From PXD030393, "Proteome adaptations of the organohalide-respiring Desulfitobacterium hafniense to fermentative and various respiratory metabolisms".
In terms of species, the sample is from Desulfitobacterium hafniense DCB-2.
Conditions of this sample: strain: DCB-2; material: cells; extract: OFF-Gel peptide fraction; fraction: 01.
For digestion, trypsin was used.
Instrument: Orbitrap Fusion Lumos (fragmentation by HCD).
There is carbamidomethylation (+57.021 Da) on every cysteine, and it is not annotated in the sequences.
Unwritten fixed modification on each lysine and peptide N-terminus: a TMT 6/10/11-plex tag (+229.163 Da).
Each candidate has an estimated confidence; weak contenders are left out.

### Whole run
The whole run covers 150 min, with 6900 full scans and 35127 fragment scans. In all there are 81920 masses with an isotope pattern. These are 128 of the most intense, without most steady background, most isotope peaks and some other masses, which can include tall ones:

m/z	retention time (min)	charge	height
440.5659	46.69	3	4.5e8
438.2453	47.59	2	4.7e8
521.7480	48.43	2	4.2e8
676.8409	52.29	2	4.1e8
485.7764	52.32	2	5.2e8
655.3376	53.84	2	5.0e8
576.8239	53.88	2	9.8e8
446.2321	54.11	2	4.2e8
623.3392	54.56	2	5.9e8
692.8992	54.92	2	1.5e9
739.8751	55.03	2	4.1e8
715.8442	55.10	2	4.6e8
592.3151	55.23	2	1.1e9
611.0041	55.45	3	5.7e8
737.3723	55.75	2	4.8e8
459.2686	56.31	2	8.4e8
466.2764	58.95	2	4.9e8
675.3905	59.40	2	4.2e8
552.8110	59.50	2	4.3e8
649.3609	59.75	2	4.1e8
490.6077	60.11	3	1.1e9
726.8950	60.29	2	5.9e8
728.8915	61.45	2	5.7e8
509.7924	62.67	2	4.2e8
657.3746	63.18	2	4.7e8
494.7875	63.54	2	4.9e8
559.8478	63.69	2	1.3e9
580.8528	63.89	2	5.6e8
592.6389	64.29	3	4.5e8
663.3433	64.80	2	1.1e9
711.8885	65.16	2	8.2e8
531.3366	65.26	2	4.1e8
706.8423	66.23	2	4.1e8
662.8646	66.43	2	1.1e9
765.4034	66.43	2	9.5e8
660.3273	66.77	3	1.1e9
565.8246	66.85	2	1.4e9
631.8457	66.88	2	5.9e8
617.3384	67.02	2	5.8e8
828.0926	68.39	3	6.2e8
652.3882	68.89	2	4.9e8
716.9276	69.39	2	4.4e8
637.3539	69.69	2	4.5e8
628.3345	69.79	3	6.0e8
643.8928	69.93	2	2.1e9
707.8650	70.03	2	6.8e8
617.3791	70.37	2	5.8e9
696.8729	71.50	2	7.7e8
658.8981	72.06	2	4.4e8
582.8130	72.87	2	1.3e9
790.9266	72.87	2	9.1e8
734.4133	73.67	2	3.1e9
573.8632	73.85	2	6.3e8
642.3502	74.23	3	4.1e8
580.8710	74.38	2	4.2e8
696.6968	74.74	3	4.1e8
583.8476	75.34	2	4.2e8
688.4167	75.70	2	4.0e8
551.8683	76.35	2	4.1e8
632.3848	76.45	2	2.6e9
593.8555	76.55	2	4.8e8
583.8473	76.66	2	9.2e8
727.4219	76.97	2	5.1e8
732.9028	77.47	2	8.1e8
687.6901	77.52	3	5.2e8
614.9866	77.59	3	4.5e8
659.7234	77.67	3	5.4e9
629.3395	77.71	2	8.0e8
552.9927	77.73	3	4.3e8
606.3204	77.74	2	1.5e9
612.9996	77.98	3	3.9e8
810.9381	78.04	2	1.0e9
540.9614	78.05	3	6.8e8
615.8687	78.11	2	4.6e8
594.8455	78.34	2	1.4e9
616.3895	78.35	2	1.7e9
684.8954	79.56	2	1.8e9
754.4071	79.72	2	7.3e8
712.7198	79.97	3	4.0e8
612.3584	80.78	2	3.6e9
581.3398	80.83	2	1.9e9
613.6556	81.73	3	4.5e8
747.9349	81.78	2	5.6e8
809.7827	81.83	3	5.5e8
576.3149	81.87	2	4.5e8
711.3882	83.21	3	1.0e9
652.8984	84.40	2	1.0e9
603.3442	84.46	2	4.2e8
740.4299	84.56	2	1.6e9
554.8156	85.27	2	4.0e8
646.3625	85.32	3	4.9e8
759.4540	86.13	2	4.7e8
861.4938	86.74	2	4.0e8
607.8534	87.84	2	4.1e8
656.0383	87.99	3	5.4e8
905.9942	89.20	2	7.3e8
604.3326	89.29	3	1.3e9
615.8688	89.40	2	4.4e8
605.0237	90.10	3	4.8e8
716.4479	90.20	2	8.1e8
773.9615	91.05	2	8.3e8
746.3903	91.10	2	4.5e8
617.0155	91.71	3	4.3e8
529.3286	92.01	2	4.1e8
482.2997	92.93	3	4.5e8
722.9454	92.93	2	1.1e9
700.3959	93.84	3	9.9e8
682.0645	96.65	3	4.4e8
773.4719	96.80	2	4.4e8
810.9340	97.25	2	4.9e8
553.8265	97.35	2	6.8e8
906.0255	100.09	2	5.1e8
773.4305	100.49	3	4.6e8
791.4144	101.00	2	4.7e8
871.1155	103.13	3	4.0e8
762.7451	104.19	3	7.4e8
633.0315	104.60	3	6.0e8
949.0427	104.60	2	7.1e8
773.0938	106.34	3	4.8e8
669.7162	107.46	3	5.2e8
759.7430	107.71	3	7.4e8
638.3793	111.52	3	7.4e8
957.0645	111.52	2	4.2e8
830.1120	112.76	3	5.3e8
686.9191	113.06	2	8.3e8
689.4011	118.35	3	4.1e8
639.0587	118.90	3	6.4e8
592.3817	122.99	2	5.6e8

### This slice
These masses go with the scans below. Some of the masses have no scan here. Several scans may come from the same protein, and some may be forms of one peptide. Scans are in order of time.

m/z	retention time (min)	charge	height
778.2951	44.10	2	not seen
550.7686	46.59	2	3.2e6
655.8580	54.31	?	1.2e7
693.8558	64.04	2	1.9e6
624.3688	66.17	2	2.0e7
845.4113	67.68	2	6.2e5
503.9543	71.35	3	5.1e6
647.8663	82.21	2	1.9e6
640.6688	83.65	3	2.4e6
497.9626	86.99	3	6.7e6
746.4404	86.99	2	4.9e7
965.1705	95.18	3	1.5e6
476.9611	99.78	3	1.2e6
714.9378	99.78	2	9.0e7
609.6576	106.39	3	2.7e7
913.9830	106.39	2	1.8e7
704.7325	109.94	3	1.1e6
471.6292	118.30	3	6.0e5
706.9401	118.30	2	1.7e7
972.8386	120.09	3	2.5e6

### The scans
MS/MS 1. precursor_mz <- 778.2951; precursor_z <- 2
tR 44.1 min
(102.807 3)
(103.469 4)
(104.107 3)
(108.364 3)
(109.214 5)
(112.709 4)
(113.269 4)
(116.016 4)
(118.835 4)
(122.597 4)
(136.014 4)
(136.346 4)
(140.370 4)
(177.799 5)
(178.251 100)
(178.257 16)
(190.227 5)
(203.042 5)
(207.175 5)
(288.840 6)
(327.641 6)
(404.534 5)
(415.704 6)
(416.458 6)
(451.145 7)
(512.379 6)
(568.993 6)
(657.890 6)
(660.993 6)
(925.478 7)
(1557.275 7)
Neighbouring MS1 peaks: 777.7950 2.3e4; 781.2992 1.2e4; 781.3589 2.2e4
Explained peaks: no ion series assigned
Match: not identified

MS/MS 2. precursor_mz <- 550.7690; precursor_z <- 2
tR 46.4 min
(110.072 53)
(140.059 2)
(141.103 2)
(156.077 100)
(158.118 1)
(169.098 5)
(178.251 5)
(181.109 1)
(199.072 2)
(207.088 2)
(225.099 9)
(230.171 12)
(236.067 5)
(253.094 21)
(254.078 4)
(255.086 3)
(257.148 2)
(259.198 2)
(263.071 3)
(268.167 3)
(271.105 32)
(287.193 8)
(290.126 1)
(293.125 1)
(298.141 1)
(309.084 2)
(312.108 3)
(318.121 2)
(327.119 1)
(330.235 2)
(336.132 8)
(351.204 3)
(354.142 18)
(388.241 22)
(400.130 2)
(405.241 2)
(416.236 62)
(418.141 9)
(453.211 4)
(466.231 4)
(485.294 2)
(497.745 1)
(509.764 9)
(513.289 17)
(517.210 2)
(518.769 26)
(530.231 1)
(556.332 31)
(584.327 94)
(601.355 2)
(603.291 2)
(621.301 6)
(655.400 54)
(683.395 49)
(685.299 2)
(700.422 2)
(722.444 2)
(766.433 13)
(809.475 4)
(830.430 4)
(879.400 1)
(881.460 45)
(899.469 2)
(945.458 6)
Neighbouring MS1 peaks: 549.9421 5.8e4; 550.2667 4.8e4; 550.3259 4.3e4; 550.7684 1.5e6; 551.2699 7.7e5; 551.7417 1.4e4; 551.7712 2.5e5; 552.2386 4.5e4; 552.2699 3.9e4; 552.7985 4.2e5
Explained peaks: y1 = 156.08 | y2 = 271.11 | y3 = 418.14 | y4 = 517.21 | y6 = 685.30 | b1 = 287.19 | b2 = 416.24 | b3 = 513.29 | b4 = 584.33 | b5 = 683.40 | b6 = 830.43 | b7 = 945.46 | y2-H2O = 253.09 | y3-CH4SO = 354.14 | y3-H2O = 400.13 | y4-CH4SO = 453.21 | y6-CH4SO = 621.30 | b6-CH4SO = 766.43 | b7-CH4SO = 881.46 | a1 = 259.20 | a2 = 388.24 | a3 = 485.29 | a4 = 556.33 | a5 = 655.40 | prec-CH4SO++ = 518.77 | int(PA-CO) = 141.10 | int(PA) = 169.10 | int(M[Oxidation]D) = 263.07 | int(PAV) = 268.17 | int(EPA) = 298.14 | int(PAVM[Oxidation]D) = 530.23 | Imm-H = 110.07 | intact tag = 230.17
Match: GEPAVM[Oxidation]DH - 0.99

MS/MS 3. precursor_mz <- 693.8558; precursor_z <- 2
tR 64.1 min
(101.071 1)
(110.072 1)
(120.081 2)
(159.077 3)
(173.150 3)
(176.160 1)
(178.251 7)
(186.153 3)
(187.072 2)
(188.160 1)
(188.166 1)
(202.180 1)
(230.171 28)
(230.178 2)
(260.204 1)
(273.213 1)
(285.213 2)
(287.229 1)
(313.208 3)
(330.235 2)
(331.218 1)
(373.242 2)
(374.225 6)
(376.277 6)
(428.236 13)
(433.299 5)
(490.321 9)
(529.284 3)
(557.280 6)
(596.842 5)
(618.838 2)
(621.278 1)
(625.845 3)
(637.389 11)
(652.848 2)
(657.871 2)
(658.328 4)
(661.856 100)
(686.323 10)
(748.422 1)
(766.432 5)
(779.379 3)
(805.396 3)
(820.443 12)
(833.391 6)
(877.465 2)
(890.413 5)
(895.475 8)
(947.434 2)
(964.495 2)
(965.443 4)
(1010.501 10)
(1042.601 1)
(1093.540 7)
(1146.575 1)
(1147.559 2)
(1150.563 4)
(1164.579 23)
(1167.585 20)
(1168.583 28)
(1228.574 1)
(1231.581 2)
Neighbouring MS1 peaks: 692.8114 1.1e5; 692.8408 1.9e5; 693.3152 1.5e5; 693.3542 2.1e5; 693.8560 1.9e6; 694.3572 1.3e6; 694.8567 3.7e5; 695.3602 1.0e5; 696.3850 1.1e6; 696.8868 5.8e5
Explained peaks: y1 = 376.28 | y2 = 433.30 | y3 = 490.32 | y4 = 637.39 | y5 = 766.43 | y6 = 895.48 | y7 = 1010.50 | b3 = 621.28 | y5-H2O = 748.42 | y6-H2O = 877.47 | b2-CH4SO = 428.24 | b3-CH4SO = 557.28 | b4-CH4SO = 686.32 | b5-CH4SO = 833.39 | b6-CH4SO = 890.41 | b7-CH4SO = 947.43 | prec-CH4SO++ = 661.86 | Imm-F = 120.08 | intact tag = 230.17
Match: M[Oxidation]DEEFGGK - 0.90

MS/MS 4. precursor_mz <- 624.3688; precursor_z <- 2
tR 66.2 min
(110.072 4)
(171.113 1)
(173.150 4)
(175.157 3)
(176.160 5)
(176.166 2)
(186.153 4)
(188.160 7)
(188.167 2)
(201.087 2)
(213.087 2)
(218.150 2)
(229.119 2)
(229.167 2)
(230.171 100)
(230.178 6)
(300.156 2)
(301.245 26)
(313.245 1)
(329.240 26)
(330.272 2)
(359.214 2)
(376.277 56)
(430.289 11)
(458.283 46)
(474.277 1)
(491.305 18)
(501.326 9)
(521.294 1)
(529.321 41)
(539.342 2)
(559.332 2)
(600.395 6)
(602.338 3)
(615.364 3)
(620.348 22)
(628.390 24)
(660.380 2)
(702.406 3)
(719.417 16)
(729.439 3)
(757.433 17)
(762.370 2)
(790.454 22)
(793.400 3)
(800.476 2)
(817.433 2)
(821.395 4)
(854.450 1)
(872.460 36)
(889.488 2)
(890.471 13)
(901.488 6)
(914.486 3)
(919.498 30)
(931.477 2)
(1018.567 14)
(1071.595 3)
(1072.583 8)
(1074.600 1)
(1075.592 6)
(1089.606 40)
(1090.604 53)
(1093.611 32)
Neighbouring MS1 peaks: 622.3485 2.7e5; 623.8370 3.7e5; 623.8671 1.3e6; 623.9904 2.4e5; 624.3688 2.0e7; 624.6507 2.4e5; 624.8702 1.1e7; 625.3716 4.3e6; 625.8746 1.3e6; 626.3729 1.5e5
Explained peaks: y1 = 376.28 | y2 = 491.31 | y3 = 620.35 | y4 = 719.42 | y5 = 790.45 | y6 = 919.50 | b1 = 329.24 | b2 = 458.28 | b3 = 529.32 | b4 = 628.39 | b5 = 757.43 | b6 = 872.46 | y2-NH3 = 474.28 | y3-H2O = 602.34 | y6-H2O = 901.49 | b6-H2O = 854.45 | a1 = 301.25 | a2 = 430.29 | a3 = 501.33 | a4 = 600.40 | a5 = 729.44 | prec-H2O++ = 615.36 | int(AV) = 171.11 | int(EA) = 201.09 | int(VE) = 229.12 | int(EAV) = 300.16 | intact tag = 230.17
Match: VEAVEDK - 0.99

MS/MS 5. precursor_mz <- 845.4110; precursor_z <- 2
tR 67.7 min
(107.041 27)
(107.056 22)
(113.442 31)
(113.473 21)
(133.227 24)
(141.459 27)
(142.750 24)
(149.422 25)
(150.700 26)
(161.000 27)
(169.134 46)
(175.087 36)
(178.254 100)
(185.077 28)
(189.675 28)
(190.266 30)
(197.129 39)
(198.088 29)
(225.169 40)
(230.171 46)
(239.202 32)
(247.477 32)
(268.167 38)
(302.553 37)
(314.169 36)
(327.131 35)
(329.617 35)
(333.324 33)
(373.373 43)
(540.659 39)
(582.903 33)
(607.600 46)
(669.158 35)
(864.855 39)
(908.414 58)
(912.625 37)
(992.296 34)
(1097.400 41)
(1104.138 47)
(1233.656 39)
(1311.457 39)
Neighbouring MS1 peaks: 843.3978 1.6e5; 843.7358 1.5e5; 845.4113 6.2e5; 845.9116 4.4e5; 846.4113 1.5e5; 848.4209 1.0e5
Explained peaks: no ion series assigned
Match: unassigned

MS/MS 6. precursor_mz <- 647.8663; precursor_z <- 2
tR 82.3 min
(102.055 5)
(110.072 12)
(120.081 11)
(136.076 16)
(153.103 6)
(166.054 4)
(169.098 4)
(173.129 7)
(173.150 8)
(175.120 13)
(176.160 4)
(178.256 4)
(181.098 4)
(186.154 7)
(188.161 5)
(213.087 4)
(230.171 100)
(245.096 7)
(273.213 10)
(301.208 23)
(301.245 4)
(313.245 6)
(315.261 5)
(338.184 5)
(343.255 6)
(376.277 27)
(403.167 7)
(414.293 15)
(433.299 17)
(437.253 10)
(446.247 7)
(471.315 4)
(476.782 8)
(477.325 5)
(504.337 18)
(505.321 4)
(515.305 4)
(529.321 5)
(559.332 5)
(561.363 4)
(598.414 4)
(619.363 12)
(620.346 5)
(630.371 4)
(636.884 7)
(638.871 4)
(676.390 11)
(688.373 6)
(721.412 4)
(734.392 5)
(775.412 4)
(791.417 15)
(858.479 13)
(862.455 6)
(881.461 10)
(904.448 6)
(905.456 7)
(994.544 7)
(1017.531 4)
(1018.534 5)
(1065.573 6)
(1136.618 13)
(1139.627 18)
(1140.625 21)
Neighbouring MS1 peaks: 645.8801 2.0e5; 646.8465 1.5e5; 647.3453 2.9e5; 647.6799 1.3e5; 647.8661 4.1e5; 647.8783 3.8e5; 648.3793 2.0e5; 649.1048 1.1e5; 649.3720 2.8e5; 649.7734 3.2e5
Explained peaks: y1 = 175.12 | y3 = 437.25 | b1 = 343.26 | b3 = 529.32 | b4 = 630.37 | b6 = 858.48 | a1 = 315.26 | Imm-E = 102.06 | Imm-Y = 136.08 | intact tag = 230.17
Match: LGETIDYVR - 0.45 / LGETLDYVR - 0.45
The I/L forms fit the peaks equally well.

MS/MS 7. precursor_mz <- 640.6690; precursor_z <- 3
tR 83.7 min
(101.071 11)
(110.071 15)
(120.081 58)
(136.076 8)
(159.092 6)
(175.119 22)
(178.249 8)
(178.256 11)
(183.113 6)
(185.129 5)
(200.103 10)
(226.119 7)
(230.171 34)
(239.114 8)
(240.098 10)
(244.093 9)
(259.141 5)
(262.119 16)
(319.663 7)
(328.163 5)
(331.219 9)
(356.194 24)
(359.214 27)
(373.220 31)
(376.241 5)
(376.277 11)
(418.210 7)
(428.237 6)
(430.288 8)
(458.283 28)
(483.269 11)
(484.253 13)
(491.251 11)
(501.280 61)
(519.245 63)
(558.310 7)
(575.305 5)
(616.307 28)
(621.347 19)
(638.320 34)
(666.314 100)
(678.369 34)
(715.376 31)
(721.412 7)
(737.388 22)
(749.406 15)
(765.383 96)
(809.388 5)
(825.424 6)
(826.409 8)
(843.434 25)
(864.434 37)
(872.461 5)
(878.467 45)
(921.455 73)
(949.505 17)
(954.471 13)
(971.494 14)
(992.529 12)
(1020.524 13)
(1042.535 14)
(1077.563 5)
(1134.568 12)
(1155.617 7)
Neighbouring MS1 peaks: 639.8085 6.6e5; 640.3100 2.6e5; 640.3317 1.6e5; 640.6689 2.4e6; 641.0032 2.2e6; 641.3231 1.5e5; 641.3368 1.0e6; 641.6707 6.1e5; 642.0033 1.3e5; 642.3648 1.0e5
Explained peaks: y1 = 175.12 | y3 = 373.22 | y4 = 501.28 | y5 = 616.31 | y6 = 715.38 | y7 = 843.43 | y8 = 971.49 | y9 = 1042.54 | y10 = 1155.62 | b1 = 359.21 | b2 = 519.25 | b3 = 666.31 | b4 = 765.38 | b5 = 878.47 | b6 = 949.51 | b7 = 1077.56 | y2-NH3 = 259.14 | y3-NH3 = 356.19 | y4-H2O = 483.27 | y4-NH3 = 484.25 | y7-H2O = 825.42 | y7-NH3 = 826.41 | y8-NH3 = 954.47 | a1 = 331.22 | a2 = 491.25 | a3 = 638.32 | a4 = 737.39 | int(LA) = 185.13 | int(AQ) = 200.10 | int(QP) = 226.12 | int(DQ) = 244.09 | int(AQQ) = 328.16 | Imm-Q = 101.07 | Imm-F = 120.08 | intact tag = 230.17
Match: ECFVLAQQVDQPTR - 0.99

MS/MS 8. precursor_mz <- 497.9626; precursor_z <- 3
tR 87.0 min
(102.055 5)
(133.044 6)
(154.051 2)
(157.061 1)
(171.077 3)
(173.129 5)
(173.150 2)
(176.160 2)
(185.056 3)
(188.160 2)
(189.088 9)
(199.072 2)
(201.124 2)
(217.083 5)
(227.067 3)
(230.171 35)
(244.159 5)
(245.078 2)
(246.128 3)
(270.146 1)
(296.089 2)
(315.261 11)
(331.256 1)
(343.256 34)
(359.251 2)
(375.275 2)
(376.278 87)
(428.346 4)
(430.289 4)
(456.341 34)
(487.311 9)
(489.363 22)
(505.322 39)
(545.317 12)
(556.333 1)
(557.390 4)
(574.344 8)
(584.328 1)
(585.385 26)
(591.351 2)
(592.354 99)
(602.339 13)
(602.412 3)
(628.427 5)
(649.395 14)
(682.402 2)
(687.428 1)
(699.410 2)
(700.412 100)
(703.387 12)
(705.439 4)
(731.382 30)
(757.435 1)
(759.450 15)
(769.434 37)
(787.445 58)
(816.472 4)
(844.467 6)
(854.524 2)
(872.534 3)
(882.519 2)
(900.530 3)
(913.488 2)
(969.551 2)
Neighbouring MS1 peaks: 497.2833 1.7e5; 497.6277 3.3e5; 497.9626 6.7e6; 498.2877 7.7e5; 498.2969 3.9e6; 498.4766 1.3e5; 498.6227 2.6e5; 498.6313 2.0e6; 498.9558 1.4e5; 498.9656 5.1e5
Explained peaks: y1 = 376.28 | y2 = 505.32 | y3 = 592.35 | y4 = 705.44 | b1 = 343.26 | b2 = 456.34 | b3 = 585.39 | b4 = 700.41 | b5 = 787.45 | b6 = 900.53 | y1-NH3 = 359.25 | y2-H2O = 487.31 | y2-H2O++ = 244.16 | y3-H2O = 574.34 | y4-H2O = 687.43 | b4-H2O = 682.40 | b5-H2O = 769.43 | b6-H2O = 882.52 | b7-H2O = 969.55 | a1 = 315.26 | a2 = 428.35 | a3 = 557.39 | a5 = 759.45 | a6 = 872.53 | int(SL-CO) = 173.13 | int(SE-CO) = 189.09 | int(SE-H2O) = 199.07 | int(SL) = 201.12 | int(SE) = 217.08 | int(ED-H2O) = 227.07 | int(ED) = 245.08 | Imm-E = 102.06 | intact tag = 230.17
Match: LIEDSLSEK - 0.99

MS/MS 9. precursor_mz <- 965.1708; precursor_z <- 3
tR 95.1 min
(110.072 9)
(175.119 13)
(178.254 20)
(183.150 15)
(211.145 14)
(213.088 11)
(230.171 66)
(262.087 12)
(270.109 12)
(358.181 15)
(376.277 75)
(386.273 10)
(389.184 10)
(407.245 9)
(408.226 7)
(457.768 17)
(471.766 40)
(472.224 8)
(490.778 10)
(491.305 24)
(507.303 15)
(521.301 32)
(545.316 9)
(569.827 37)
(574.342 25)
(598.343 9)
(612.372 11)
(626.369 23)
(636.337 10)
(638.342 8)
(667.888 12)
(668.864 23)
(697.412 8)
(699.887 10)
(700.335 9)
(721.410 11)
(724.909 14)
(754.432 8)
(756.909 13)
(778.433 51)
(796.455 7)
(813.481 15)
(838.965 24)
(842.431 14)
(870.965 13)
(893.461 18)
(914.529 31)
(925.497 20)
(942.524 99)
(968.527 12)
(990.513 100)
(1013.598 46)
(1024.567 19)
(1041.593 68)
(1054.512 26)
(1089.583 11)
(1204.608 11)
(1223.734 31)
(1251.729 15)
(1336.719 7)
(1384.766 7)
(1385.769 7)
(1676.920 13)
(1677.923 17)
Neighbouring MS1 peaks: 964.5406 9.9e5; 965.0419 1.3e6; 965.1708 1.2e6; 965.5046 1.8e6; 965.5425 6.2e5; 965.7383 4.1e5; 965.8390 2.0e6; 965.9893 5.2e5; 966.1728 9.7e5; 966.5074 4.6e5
Explained peaks: y1 = 376.28 | y2 = 491.31 | y3 = 638.34 | y5 = 842.43 | y7 = 1054.51 | b1 = 386.27 | b5 = 813.48 | b5++ = 407.25 | b6 = 942.52 | b6++ = 471.77 | b7 = 1041.59 | b7++ = 521.30 | b8++ = 569.83 | b9 = 1251.73 | b9++ = 626.37 | b10++ = 699.89 | b11++ = 756.91 | b13++ = 870.97 | y3-CH4SO = 574.34 | y4-CH4SO = 721.41 | y5-CH4SO = 778.43 | y6-CH4SO = 893.46 | y7-CH4SO = 990.51 | y8-CH4SO = 1089.58 | y9-CH4SO = 1204.61 | b5-NH3 = 796.46 | b6-NH3 = 925.50 | b7-NH3 = 1024.57 | b13-CH4SO = 1676.92 | a6 = 914.53 | a7 = 1013.60 | a9 = 1223.73 | int(PL-CO) = 183.15 | int(PL) = 211.15 | int(PD) = 213.09 | int(M[Oxidation]N) = 262.09 | int(PDG) = 270.11 | int(PLM[Oxidation]) = 358.18 | int(PLM[Oxidation]N) = 472.22 | int(PLM[Oxidation]NLD) = 700.34 | intact tag = 230.17 | b13-CH4SO isotope = 1677.92
Match: RIQGEEVPLM[Oxidation]NLDVPDGFM[Oxidation]DK - 0.99

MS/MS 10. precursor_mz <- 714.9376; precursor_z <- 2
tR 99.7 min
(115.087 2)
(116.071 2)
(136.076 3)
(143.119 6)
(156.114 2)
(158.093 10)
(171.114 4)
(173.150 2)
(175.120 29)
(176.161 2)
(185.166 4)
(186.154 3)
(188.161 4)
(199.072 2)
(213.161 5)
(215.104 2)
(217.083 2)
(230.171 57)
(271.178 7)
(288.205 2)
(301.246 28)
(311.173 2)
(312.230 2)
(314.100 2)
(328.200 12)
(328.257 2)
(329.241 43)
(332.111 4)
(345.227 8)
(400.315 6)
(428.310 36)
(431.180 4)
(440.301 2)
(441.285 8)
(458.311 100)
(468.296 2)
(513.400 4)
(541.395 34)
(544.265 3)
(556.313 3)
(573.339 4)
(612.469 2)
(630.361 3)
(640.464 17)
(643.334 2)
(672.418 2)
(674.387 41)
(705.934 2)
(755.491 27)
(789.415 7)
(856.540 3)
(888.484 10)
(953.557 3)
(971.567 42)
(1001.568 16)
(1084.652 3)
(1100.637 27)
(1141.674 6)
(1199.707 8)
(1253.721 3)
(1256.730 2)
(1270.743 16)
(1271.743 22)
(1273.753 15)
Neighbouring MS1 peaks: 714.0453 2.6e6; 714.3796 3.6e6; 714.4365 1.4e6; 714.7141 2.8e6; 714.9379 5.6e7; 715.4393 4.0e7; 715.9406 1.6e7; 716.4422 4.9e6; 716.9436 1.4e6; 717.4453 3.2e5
Explained peaks: y1 = 175.12 | y2 = 288.21 | y3 = 345.23 | y4 = 458.31 | y5 = 573.34 | y6 = 674.39 | y7 = 789.42 | y8 = 888.48 | y9 = 1001.57 | y10 = 1100.64 | b1 = 329.24 | b2 = 428.31 | b3 = 541.40 | b4 = 640.46 | b5 = 755.49 | b6 = 856.54 | b7 = 971.57 | b8 = 1084.65 | b9 = 1141.67 | y1-NH3 = 158.09 | y2-NH3 = 271.18 | y3-NH3 = 328.20 | y4-H2O = 440.30 | y4-NH3 = 441.29 | y5-NH3 = 556.31 | b7-H2O = 953.56 | a1 = 301.25 | a2 = 400.32 | a3 = 513.40 | a4 = 612.47 | prec-H2O++ = 705.93 | int(IG-CO) = 143.12 | int(IG) = 171.11 | int(VL-CO) = 185.17 | int(DT-H2O) = 199.07 | int(VL) = 213.16 | int(VD) = 215.10 | int(DT) = 217.08 | int(VLV) = 312.23 | int(DTD-H2O) = 314.10 | int(DTD) = 332.11 | int(VDTD) = 431.18 | intact tag = 230.17
Match: VVLVDTDIGLR - 0.99

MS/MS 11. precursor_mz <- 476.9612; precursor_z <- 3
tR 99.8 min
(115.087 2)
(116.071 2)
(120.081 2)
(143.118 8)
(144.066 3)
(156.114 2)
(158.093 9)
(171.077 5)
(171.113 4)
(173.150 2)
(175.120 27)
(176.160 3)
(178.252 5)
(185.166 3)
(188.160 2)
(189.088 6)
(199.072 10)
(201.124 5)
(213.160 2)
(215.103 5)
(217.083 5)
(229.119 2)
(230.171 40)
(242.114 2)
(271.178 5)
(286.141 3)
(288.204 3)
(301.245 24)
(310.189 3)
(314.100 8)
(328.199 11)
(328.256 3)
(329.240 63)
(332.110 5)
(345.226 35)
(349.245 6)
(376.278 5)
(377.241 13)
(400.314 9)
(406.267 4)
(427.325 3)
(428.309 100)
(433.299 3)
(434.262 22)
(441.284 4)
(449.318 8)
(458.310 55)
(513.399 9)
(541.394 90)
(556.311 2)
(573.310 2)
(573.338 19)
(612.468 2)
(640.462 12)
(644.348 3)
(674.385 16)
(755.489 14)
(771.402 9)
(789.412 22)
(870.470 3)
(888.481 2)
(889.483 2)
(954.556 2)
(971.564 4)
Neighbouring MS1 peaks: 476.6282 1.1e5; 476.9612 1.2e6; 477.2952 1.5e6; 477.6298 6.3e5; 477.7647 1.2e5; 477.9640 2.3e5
Same neutral mass as scan 10, in a different charge state and at about the same time. Recurring here: that scan's y1, y2, y3, y4, y5, y6, y7 and y8.
Explained peaks: y1 = 175.12 | y2 = 288.20 | y3 = 345.23 | y4 = 458.31 | y5 = 573.34 | y6 = 674.39 | y7 = 789.41 | y8 = 888.48 | b1 = 329.24 | b2 = 428.31 | b3 = 541.39 | b4 = 640.46 | b5 = 755.49 | b7 = 971.56 | y1-NH3 = 158.09 | y2-NH3 = 271.18 | y3-NH3 = 328.20 | y4-NH3 = 441.28 | y5-NH3 = 556.31 | y7-H2O = 771.40 | y8-H2O = 870.47 | a1 = 301.25 | a2 = 400.31 | a3 = 513.40 | a4 = 612.47 | int(IG-CO) = 143.12 | int(IG) = 171.11 | int(VL-CO) = 185.17 | int(DT-CO) = 189.09 | int(DT-H2O) = 199.07 | int(DI-CO) = 201.12 | int(VL) = 213.16 | int(VD) = 215.10 | int(DT) = 217.08 | int(DI) = 229.12 | int(DIG) = 286.14 | int(DTD-H2O) = 314.10 | int(DTD) = 332.11 | intact tag = 230.17 | y8 isotope = 889.48
Match: VVLVDTDIGLR - 0.99

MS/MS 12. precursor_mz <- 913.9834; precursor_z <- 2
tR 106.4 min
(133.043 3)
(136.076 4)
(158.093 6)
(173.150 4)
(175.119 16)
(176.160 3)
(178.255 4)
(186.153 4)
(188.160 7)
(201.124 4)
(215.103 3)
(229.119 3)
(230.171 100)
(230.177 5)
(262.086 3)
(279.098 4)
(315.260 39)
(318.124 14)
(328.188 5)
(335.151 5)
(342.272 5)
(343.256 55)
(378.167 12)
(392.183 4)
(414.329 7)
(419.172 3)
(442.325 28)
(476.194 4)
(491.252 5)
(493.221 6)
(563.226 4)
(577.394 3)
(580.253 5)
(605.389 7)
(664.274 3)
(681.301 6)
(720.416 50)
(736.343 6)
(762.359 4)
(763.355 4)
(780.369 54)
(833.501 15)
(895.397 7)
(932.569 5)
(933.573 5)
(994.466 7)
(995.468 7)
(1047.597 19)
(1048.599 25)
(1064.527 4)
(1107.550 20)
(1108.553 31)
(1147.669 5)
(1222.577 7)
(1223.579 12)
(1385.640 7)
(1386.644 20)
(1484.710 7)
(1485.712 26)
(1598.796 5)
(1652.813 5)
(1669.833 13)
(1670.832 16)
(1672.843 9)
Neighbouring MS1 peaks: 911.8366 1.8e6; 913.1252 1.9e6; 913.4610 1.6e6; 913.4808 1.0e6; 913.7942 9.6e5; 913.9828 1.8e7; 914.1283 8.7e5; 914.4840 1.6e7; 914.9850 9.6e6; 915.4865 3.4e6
Explained peaks: y1 = 175.12 | y2 = 335.15 | y4 = 493.22 | y5 = 580.25 | y6 = 681.30 | y7 = 780.37 | y8 = 895.40 | y9 = 994.47 | y10 = 1107.55 | y11 = 1222.58 | y12 = 1385.64 | y13 = 1484.71 | b1 = 343.26 | b2 = 442.33 | b3 = 605.39 | b4 = 720.42 | b5 = 833.50 | b6 = 932.57 | b7 = 1047.60 | y1-NH3 = 158.09 | y2-NH3 = 318.12 | y3-NH3 = 419.17 | y4-NH3 = 476.19 | y5-NH3 = 563.23 | y6-NH3 = 664.27 | y7-H2O = 762.36 | a1 = 315.26 | a2 = 414.33 | a3 = 577.39 | int(VT) = 201.12 | int(VD) = 215.10 | int(DI) = 229.12 | int(TC) = 262.09 | int(YD) = 279.10 | int(DIV) = 328.19 | int(VYD) = 378.17 | int(YDI) = 392.18 | int(VYDI) = 491.25 | Imm-C(cam) = 133.04 | Imm-Y = 136.08 | intact tag = 230.17 | b6 isotope = 933.57 | y9 isotope = 995.47 | b7 isotope = 1048.60
Match: IVYDIVDVTSGTCR - 0.99

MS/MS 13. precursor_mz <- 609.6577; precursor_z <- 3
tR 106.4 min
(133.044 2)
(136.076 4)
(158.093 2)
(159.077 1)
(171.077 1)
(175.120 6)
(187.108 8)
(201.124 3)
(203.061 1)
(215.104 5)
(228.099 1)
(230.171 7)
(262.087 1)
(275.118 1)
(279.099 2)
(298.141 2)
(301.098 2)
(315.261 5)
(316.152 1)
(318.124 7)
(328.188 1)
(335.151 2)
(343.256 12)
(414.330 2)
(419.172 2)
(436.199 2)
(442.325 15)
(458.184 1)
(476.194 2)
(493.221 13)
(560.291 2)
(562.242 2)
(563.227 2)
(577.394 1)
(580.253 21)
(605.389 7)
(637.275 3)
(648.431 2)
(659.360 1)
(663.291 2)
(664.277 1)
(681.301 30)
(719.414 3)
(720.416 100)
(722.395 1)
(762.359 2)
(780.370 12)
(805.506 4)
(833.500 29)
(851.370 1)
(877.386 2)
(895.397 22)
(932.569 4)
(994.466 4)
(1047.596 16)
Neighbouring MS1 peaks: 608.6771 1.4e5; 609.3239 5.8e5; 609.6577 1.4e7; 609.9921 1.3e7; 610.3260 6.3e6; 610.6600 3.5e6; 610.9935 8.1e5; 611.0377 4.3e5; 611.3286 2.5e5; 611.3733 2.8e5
The same neutral mass as scan 12, at another charge and at about the same time. Recurring here: that scan's y1, y2, y4, y5, y6, y7, y8 and y9.
Explained peaks: y1 = 175.12 | y2 = 335.15 | y3 = 436.20 | y4 = 493.22 | y5 = 580.25 | y6 = 681.30 | y7 = 780.37 | y8 = 895.40 | y9 = 994.47 | b1 = 343.26 | b2 = 442.33 | b3 = 605.39 | b4 = 720.42 | b5 = 833.50 | b6 = 932.57 | b7 = 1047.60 | y1-NH3 = 158.09 | y2-NH3 = 318.12 | y3-NH3 = 419.17 | y4-NH3 = 476.19 | y5-H2O = 562.24 | y5-NH3 = 563.23 | y6-H2O = 663.29 | y6-NH3 = 664.28 | y7-H2O = 762.36 | y8-H2O = 877.39 | a1 = 315.26 | a2 = 414.33 | a3 = 577.39 | a5 = 805.51 | int(GT) = 159.08 | int(VD-CO) = 187.11 | int(VT) = 201.12 | int(VD) = 215.10 | int(TC) = 262.09 | int(YD) = 279.10 | int(DVT-H2O) = 298.14 | int(DVT) = 316.15 | int(DIV) = 328.19 | Imm-C(cam) = 133.04 | Imm-Y = 136.08 | intact tag = 230.17
Match: IVYDIVDVTSGTCR - 0.99

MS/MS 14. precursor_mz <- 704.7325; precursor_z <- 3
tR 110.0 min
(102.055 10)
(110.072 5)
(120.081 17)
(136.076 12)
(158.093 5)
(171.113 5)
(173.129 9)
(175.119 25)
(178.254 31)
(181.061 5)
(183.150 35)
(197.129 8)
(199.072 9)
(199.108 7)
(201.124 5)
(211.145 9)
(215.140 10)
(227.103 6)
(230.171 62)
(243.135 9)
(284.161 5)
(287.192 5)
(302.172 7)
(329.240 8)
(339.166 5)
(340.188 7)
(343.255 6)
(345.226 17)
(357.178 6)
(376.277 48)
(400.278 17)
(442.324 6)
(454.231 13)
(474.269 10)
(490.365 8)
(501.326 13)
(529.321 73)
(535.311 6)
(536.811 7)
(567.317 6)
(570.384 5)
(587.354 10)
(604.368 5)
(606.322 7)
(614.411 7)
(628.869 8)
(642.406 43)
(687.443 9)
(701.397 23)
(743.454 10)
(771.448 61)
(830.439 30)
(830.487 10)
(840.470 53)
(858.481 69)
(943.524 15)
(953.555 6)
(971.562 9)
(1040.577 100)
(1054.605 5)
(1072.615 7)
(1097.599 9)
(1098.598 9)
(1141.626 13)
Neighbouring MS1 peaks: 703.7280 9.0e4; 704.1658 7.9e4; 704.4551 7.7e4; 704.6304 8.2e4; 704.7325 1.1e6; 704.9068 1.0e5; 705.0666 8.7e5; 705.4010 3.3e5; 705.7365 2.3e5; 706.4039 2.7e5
Explained peaks: y1 = 175.12 | y3 = 345.23 | y4 = 474.27 | y5 = 587.35 | y6 = 701.40 | y7 = 830.44 | y8 = 943.52 | y9 = 1040.58 | y10 = 1141.63 | b1 = 287.19 | b2 = 400.28 | b3 = 529.32 | b4 = 642.41 | b5 = 771.45 | b6 = 858.48 | b7 = 971.56 | b8 = 1072.62 | y1-NH3 = 158.09 | b6-H2O = 840.47 | b7-H2O = 953.56 | b8-H2O = 1054.61 | a3 = 501.33 | a4 = 614.41 | a5 = 743.45 | a6 = 830.49 | int(AV) = 171.11 | int(SI-CO) = 173.13 | int(PI-CO) = 183.15 | int(IT-H2O) = 197.13 | int(TP) = 199.11 | int(SI) = 201.12 | int(PI) = 211.15 | int(IT) = 215.14 | int(LE) = 243.14 | int(SIT-H2O) = 284.16 | int(SIT) = 302.17 | int(IEN-H2O) = 339.17 | int(PIE) = 340.19 | int(IEN) = 357.18 | int(PIEN) = 454.23 | int(PIENI) = 567.32 | Imm-E = 102.06 | intact tag = 230.17
Match: GLELESITPIENIEAVR - 0.99

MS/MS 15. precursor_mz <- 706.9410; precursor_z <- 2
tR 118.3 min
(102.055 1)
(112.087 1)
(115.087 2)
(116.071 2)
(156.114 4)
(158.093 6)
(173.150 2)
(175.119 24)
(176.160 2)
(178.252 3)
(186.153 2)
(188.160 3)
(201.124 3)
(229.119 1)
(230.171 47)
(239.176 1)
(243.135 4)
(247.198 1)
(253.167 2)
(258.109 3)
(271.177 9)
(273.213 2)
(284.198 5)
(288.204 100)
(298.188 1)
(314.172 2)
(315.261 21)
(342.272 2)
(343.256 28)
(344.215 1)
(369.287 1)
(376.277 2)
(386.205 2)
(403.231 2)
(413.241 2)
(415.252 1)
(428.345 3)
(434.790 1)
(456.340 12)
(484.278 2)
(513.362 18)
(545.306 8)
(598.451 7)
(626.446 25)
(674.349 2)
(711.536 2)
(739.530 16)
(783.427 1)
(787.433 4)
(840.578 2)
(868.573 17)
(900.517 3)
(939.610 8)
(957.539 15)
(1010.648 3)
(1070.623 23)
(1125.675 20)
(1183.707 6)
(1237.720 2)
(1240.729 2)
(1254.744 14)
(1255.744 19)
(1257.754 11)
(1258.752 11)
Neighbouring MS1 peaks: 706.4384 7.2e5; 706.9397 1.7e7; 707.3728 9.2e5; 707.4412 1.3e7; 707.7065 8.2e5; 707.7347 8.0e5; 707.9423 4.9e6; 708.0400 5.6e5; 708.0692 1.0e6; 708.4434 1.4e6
Explained peaks: y1 = 175.12 | y2 = 288.20 | y3 = 403.23 | y5 = 545.31 | y6 = 674.35 | y7 = 787.43 | y8 = 900.52 | y9 = 957.54 | y10 = 1070.62 | b1 = 343.26 | b2 = 456.34 | b3 = 513.36 | b4 = 626.45 | b5 = 739.53 | b6 = 868.57 | b7 = 939.61 | b8 = 1010.65 | b9 = 1125.68 | y1-NH3 = 158.09 | y2-NH3 = 271.18 | y3-NH3 = 386.21 | a1 = 315.26 | a2 = 428.35 | a4 = 598.45 | a5 = 711.54 | a6 = 840.58 | int(DL-CO) = 201.12 | int(DL) = 229.12 | int(LE) = 243.14 | int(AAD) = 258.11 | int(IGL) = 284.20 | int(LEA) = 314.17 | int(GLLE) = 413.24 | Imm-E = 102.06 | Imm-R-NH3 = 112.09 | intact tag = 230.17
Match: IIGLLEAADLR - 0.99

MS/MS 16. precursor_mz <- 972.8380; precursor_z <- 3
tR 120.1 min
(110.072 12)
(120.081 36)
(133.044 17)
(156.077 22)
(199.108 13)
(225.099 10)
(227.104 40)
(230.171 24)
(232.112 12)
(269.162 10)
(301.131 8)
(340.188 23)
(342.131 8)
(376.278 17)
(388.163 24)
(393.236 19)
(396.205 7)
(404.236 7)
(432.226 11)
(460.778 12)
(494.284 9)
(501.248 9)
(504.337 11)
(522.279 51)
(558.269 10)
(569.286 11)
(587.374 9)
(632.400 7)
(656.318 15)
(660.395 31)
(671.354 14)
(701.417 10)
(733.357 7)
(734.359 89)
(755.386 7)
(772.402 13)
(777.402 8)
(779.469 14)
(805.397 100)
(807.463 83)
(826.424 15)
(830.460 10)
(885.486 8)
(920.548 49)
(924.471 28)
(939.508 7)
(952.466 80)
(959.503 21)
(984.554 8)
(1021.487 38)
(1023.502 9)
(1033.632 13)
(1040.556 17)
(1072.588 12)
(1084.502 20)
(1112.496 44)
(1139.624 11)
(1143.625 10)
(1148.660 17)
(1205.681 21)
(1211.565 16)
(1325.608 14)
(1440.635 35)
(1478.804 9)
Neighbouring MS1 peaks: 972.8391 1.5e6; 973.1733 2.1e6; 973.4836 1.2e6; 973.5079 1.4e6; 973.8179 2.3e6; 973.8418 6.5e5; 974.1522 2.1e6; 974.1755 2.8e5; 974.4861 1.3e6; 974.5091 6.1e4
Explained peaks: no ion series assigned
Match: no confident match

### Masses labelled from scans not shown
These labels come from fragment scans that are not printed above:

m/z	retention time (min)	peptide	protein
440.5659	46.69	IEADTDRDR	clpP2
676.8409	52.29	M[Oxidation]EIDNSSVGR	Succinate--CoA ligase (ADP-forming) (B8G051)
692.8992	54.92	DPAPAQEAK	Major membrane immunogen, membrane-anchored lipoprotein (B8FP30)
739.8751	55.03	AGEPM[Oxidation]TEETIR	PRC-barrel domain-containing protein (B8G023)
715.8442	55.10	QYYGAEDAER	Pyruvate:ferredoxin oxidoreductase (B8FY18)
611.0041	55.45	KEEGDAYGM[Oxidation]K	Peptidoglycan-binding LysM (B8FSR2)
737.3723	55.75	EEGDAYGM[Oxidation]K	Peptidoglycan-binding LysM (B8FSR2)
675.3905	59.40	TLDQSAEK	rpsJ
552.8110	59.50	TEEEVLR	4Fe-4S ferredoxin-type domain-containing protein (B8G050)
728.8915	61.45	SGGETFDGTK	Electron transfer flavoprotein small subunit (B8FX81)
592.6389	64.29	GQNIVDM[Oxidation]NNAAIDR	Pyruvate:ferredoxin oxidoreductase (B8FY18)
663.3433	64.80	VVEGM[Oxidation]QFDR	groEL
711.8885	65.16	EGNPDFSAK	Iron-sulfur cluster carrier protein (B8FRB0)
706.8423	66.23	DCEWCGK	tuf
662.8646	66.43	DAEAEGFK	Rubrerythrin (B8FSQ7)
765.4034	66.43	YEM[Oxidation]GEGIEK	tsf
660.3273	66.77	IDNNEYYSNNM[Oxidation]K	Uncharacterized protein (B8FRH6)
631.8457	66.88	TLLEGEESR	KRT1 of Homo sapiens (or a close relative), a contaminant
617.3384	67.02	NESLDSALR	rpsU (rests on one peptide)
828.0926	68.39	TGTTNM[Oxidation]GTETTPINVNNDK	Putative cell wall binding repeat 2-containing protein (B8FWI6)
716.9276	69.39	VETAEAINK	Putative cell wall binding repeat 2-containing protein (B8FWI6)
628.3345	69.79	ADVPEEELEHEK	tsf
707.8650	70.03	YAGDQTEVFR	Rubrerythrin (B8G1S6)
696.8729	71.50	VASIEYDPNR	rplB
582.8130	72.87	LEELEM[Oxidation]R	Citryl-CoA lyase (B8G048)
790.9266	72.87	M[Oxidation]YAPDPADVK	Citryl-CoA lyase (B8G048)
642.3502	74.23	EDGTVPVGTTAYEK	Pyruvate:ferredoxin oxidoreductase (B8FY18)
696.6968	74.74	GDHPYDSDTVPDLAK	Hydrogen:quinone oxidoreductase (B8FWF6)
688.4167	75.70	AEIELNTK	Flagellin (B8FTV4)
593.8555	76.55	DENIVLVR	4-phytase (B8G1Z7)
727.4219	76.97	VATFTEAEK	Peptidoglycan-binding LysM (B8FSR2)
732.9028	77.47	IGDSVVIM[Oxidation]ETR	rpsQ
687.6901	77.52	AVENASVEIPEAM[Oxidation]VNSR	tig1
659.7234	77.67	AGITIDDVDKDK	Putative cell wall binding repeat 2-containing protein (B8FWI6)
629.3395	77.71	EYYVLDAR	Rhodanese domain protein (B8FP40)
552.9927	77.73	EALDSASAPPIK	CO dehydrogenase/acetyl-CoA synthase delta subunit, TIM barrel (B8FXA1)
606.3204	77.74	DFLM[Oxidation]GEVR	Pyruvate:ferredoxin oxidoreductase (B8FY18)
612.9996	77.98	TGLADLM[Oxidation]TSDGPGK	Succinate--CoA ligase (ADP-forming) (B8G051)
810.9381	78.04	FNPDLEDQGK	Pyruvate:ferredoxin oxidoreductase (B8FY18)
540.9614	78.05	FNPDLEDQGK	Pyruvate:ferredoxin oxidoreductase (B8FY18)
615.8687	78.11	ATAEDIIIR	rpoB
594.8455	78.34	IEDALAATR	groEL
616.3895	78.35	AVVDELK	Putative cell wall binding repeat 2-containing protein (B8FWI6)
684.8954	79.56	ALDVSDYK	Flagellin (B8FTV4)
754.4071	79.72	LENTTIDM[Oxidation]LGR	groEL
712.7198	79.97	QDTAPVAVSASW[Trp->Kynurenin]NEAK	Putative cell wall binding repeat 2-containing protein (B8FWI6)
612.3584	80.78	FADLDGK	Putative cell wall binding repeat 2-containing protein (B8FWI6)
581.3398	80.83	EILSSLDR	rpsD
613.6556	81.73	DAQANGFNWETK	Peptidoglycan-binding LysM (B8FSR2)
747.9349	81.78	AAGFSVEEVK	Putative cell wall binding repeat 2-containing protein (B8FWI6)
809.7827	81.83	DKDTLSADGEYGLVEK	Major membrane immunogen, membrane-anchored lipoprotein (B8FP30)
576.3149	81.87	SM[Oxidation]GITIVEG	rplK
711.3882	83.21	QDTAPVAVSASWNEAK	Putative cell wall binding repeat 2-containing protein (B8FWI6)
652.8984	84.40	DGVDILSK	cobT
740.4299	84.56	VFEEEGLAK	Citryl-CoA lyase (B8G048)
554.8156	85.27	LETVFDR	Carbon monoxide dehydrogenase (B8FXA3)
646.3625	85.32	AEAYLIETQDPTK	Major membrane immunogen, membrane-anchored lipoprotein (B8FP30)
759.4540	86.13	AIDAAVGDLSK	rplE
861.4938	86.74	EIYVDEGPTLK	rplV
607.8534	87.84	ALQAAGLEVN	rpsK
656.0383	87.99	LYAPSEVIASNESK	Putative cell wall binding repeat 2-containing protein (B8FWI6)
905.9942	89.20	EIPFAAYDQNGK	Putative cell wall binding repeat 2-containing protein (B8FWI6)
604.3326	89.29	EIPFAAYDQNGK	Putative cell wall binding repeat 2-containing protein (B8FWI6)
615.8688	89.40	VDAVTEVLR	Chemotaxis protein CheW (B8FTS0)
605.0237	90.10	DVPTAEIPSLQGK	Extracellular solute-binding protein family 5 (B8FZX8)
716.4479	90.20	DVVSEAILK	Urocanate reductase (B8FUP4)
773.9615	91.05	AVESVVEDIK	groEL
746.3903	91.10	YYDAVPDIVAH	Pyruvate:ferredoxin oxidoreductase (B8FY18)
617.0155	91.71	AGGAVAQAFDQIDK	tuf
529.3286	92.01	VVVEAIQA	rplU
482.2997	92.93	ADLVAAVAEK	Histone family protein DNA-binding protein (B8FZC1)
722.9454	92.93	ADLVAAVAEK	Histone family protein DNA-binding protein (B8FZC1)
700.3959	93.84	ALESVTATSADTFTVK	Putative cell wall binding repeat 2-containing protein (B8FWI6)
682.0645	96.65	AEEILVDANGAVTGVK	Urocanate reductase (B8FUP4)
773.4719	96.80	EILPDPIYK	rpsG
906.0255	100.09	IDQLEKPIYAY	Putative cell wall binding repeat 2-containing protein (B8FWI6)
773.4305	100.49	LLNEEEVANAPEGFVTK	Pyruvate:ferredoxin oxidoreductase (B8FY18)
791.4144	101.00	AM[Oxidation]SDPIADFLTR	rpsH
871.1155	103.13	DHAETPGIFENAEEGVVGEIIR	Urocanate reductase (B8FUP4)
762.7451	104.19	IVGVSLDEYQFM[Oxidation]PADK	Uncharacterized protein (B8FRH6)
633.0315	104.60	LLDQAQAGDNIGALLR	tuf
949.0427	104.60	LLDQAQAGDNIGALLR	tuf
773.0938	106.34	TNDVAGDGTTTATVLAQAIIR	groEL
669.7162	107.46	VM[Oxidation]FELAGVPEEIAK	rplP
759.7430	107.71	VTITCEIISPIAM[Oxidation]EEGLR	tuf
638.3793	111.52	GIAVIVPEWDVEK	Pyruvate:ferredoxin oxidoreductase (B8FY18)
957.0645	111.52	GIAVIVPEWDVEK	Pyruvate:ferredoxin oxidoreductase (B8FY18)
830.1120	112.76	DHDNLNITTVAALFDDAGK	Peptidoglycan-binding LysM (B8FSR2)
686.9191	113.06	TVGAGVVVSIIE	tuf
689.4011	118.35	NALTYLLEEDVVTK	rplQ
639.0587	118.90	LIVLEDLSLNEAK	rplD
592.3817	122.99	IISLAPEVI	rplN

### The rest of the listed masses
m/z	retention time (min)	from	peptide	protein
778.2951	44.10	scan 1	unknown	-
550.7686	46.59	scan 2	GEPAVM[Oxidation]DH	Septum site-determining protein MinD (B8FUT1)
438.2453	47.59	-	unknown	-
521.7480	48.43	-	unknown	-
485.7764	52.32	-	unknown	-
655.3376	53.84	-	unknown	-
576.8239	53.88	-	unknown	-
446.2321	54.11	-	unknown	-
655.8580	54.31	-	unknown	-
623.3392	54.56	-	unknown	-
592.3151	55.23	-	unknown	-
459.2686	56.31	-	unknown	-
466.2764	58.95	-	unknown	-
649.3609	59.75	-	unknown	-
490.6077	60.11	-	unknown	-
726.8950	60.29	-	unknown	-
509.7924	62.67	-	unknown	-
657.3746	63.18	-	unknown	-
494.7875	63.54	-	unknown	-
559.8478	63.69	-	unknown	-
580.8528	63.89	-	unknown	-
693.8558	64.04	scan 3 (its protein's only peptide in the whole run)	M[Oxidation]DEEFGGK	Urocanate reductase (B8FPP0) (rests on one peptide)
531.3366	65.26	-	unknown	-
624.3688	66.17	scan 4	VEAVEDK	ATPase AAA-2 domain protein (B8G1T3)
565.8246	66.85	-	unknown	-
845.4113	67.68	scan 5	unknown	-
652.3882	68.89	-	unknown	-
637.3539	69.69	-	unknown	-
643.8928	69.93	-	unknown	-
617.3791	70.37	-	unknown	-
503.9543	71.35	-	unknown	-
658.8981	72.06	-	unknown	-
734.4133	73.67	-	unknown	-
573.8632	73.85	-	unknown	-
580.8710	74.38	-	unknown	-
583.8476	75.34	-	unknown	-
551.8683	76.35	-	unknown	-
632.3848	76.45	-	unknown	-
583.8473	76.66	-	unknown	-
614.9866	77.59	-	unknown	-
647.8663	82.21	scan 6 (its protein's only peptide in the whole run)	LGETIDYVR (I or L uncertain)	AMP-dependent synthetase/ligase domain-containing protein (B8G0A2) (rests on one peptide)
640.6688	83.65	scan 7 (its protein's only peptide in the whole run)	ECFVLAQQVDQPTR	dinG (rests on one peptide)
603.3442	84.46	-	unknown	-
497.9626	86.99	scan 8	LIEDSLSEK	ATPase AAA-2 domain protein (B8G1T3)
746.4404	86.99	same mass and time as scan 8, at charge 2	LIEDSLSEK	ATPase AAA-2 domain protein (B8G1T3)
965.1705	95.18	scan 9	RIQGEEVPLM[Oxidation]NLDVPDGFM[Oxidation]DK	Septum site-determining protein MinD (B8FUT1)
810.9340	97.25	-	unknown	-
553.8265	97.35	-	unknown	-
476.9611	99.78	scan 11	VVLVDTDIGLR	Septum site-determining protein MinD (B8FUT1)
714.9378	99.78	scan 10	VVLVDTDIGLR	Septum site-determining protein MinD (B8FUT1)
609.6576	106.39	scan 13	IVYDIVDVTSGTCR	Septum site-determining protein MinD (B8FUT1)
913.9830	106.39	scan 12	IVYDIVDVTSGTCR	Septum site-determining protein MinD (B8FUT1)
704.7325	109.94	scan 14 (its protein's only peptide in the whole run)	GLELESITPIENIEAVR	Uncharacterized protein (B8FYF6) (rests on one peptide)
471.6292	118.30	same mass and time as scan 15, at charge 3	IIGLLEAADLR	Septum site-determining protein MinD (B8FUT1)
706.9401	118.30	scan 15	IIGLLEAADLR	Septum site-determining protein MinD (B8FUT1)
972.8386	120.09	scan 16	unknown	-

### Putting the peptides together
- Scans 2, 9, 10, 11, 12, 13 and 15: 5 peptides of Septum site-determining protein MinD (Dhaf_4346, B8FUT1). These scans cover residues 34-44, 56-69, 155-165, 215-222 and 236-256 of its 264 residues.
- Scans 4 and 8: 2 peptides of ATPase AAA-2 domain protein (Dhaf_0389, B8G1T3). These scans cover residues 780-788 and 802-808 of its 826 residues.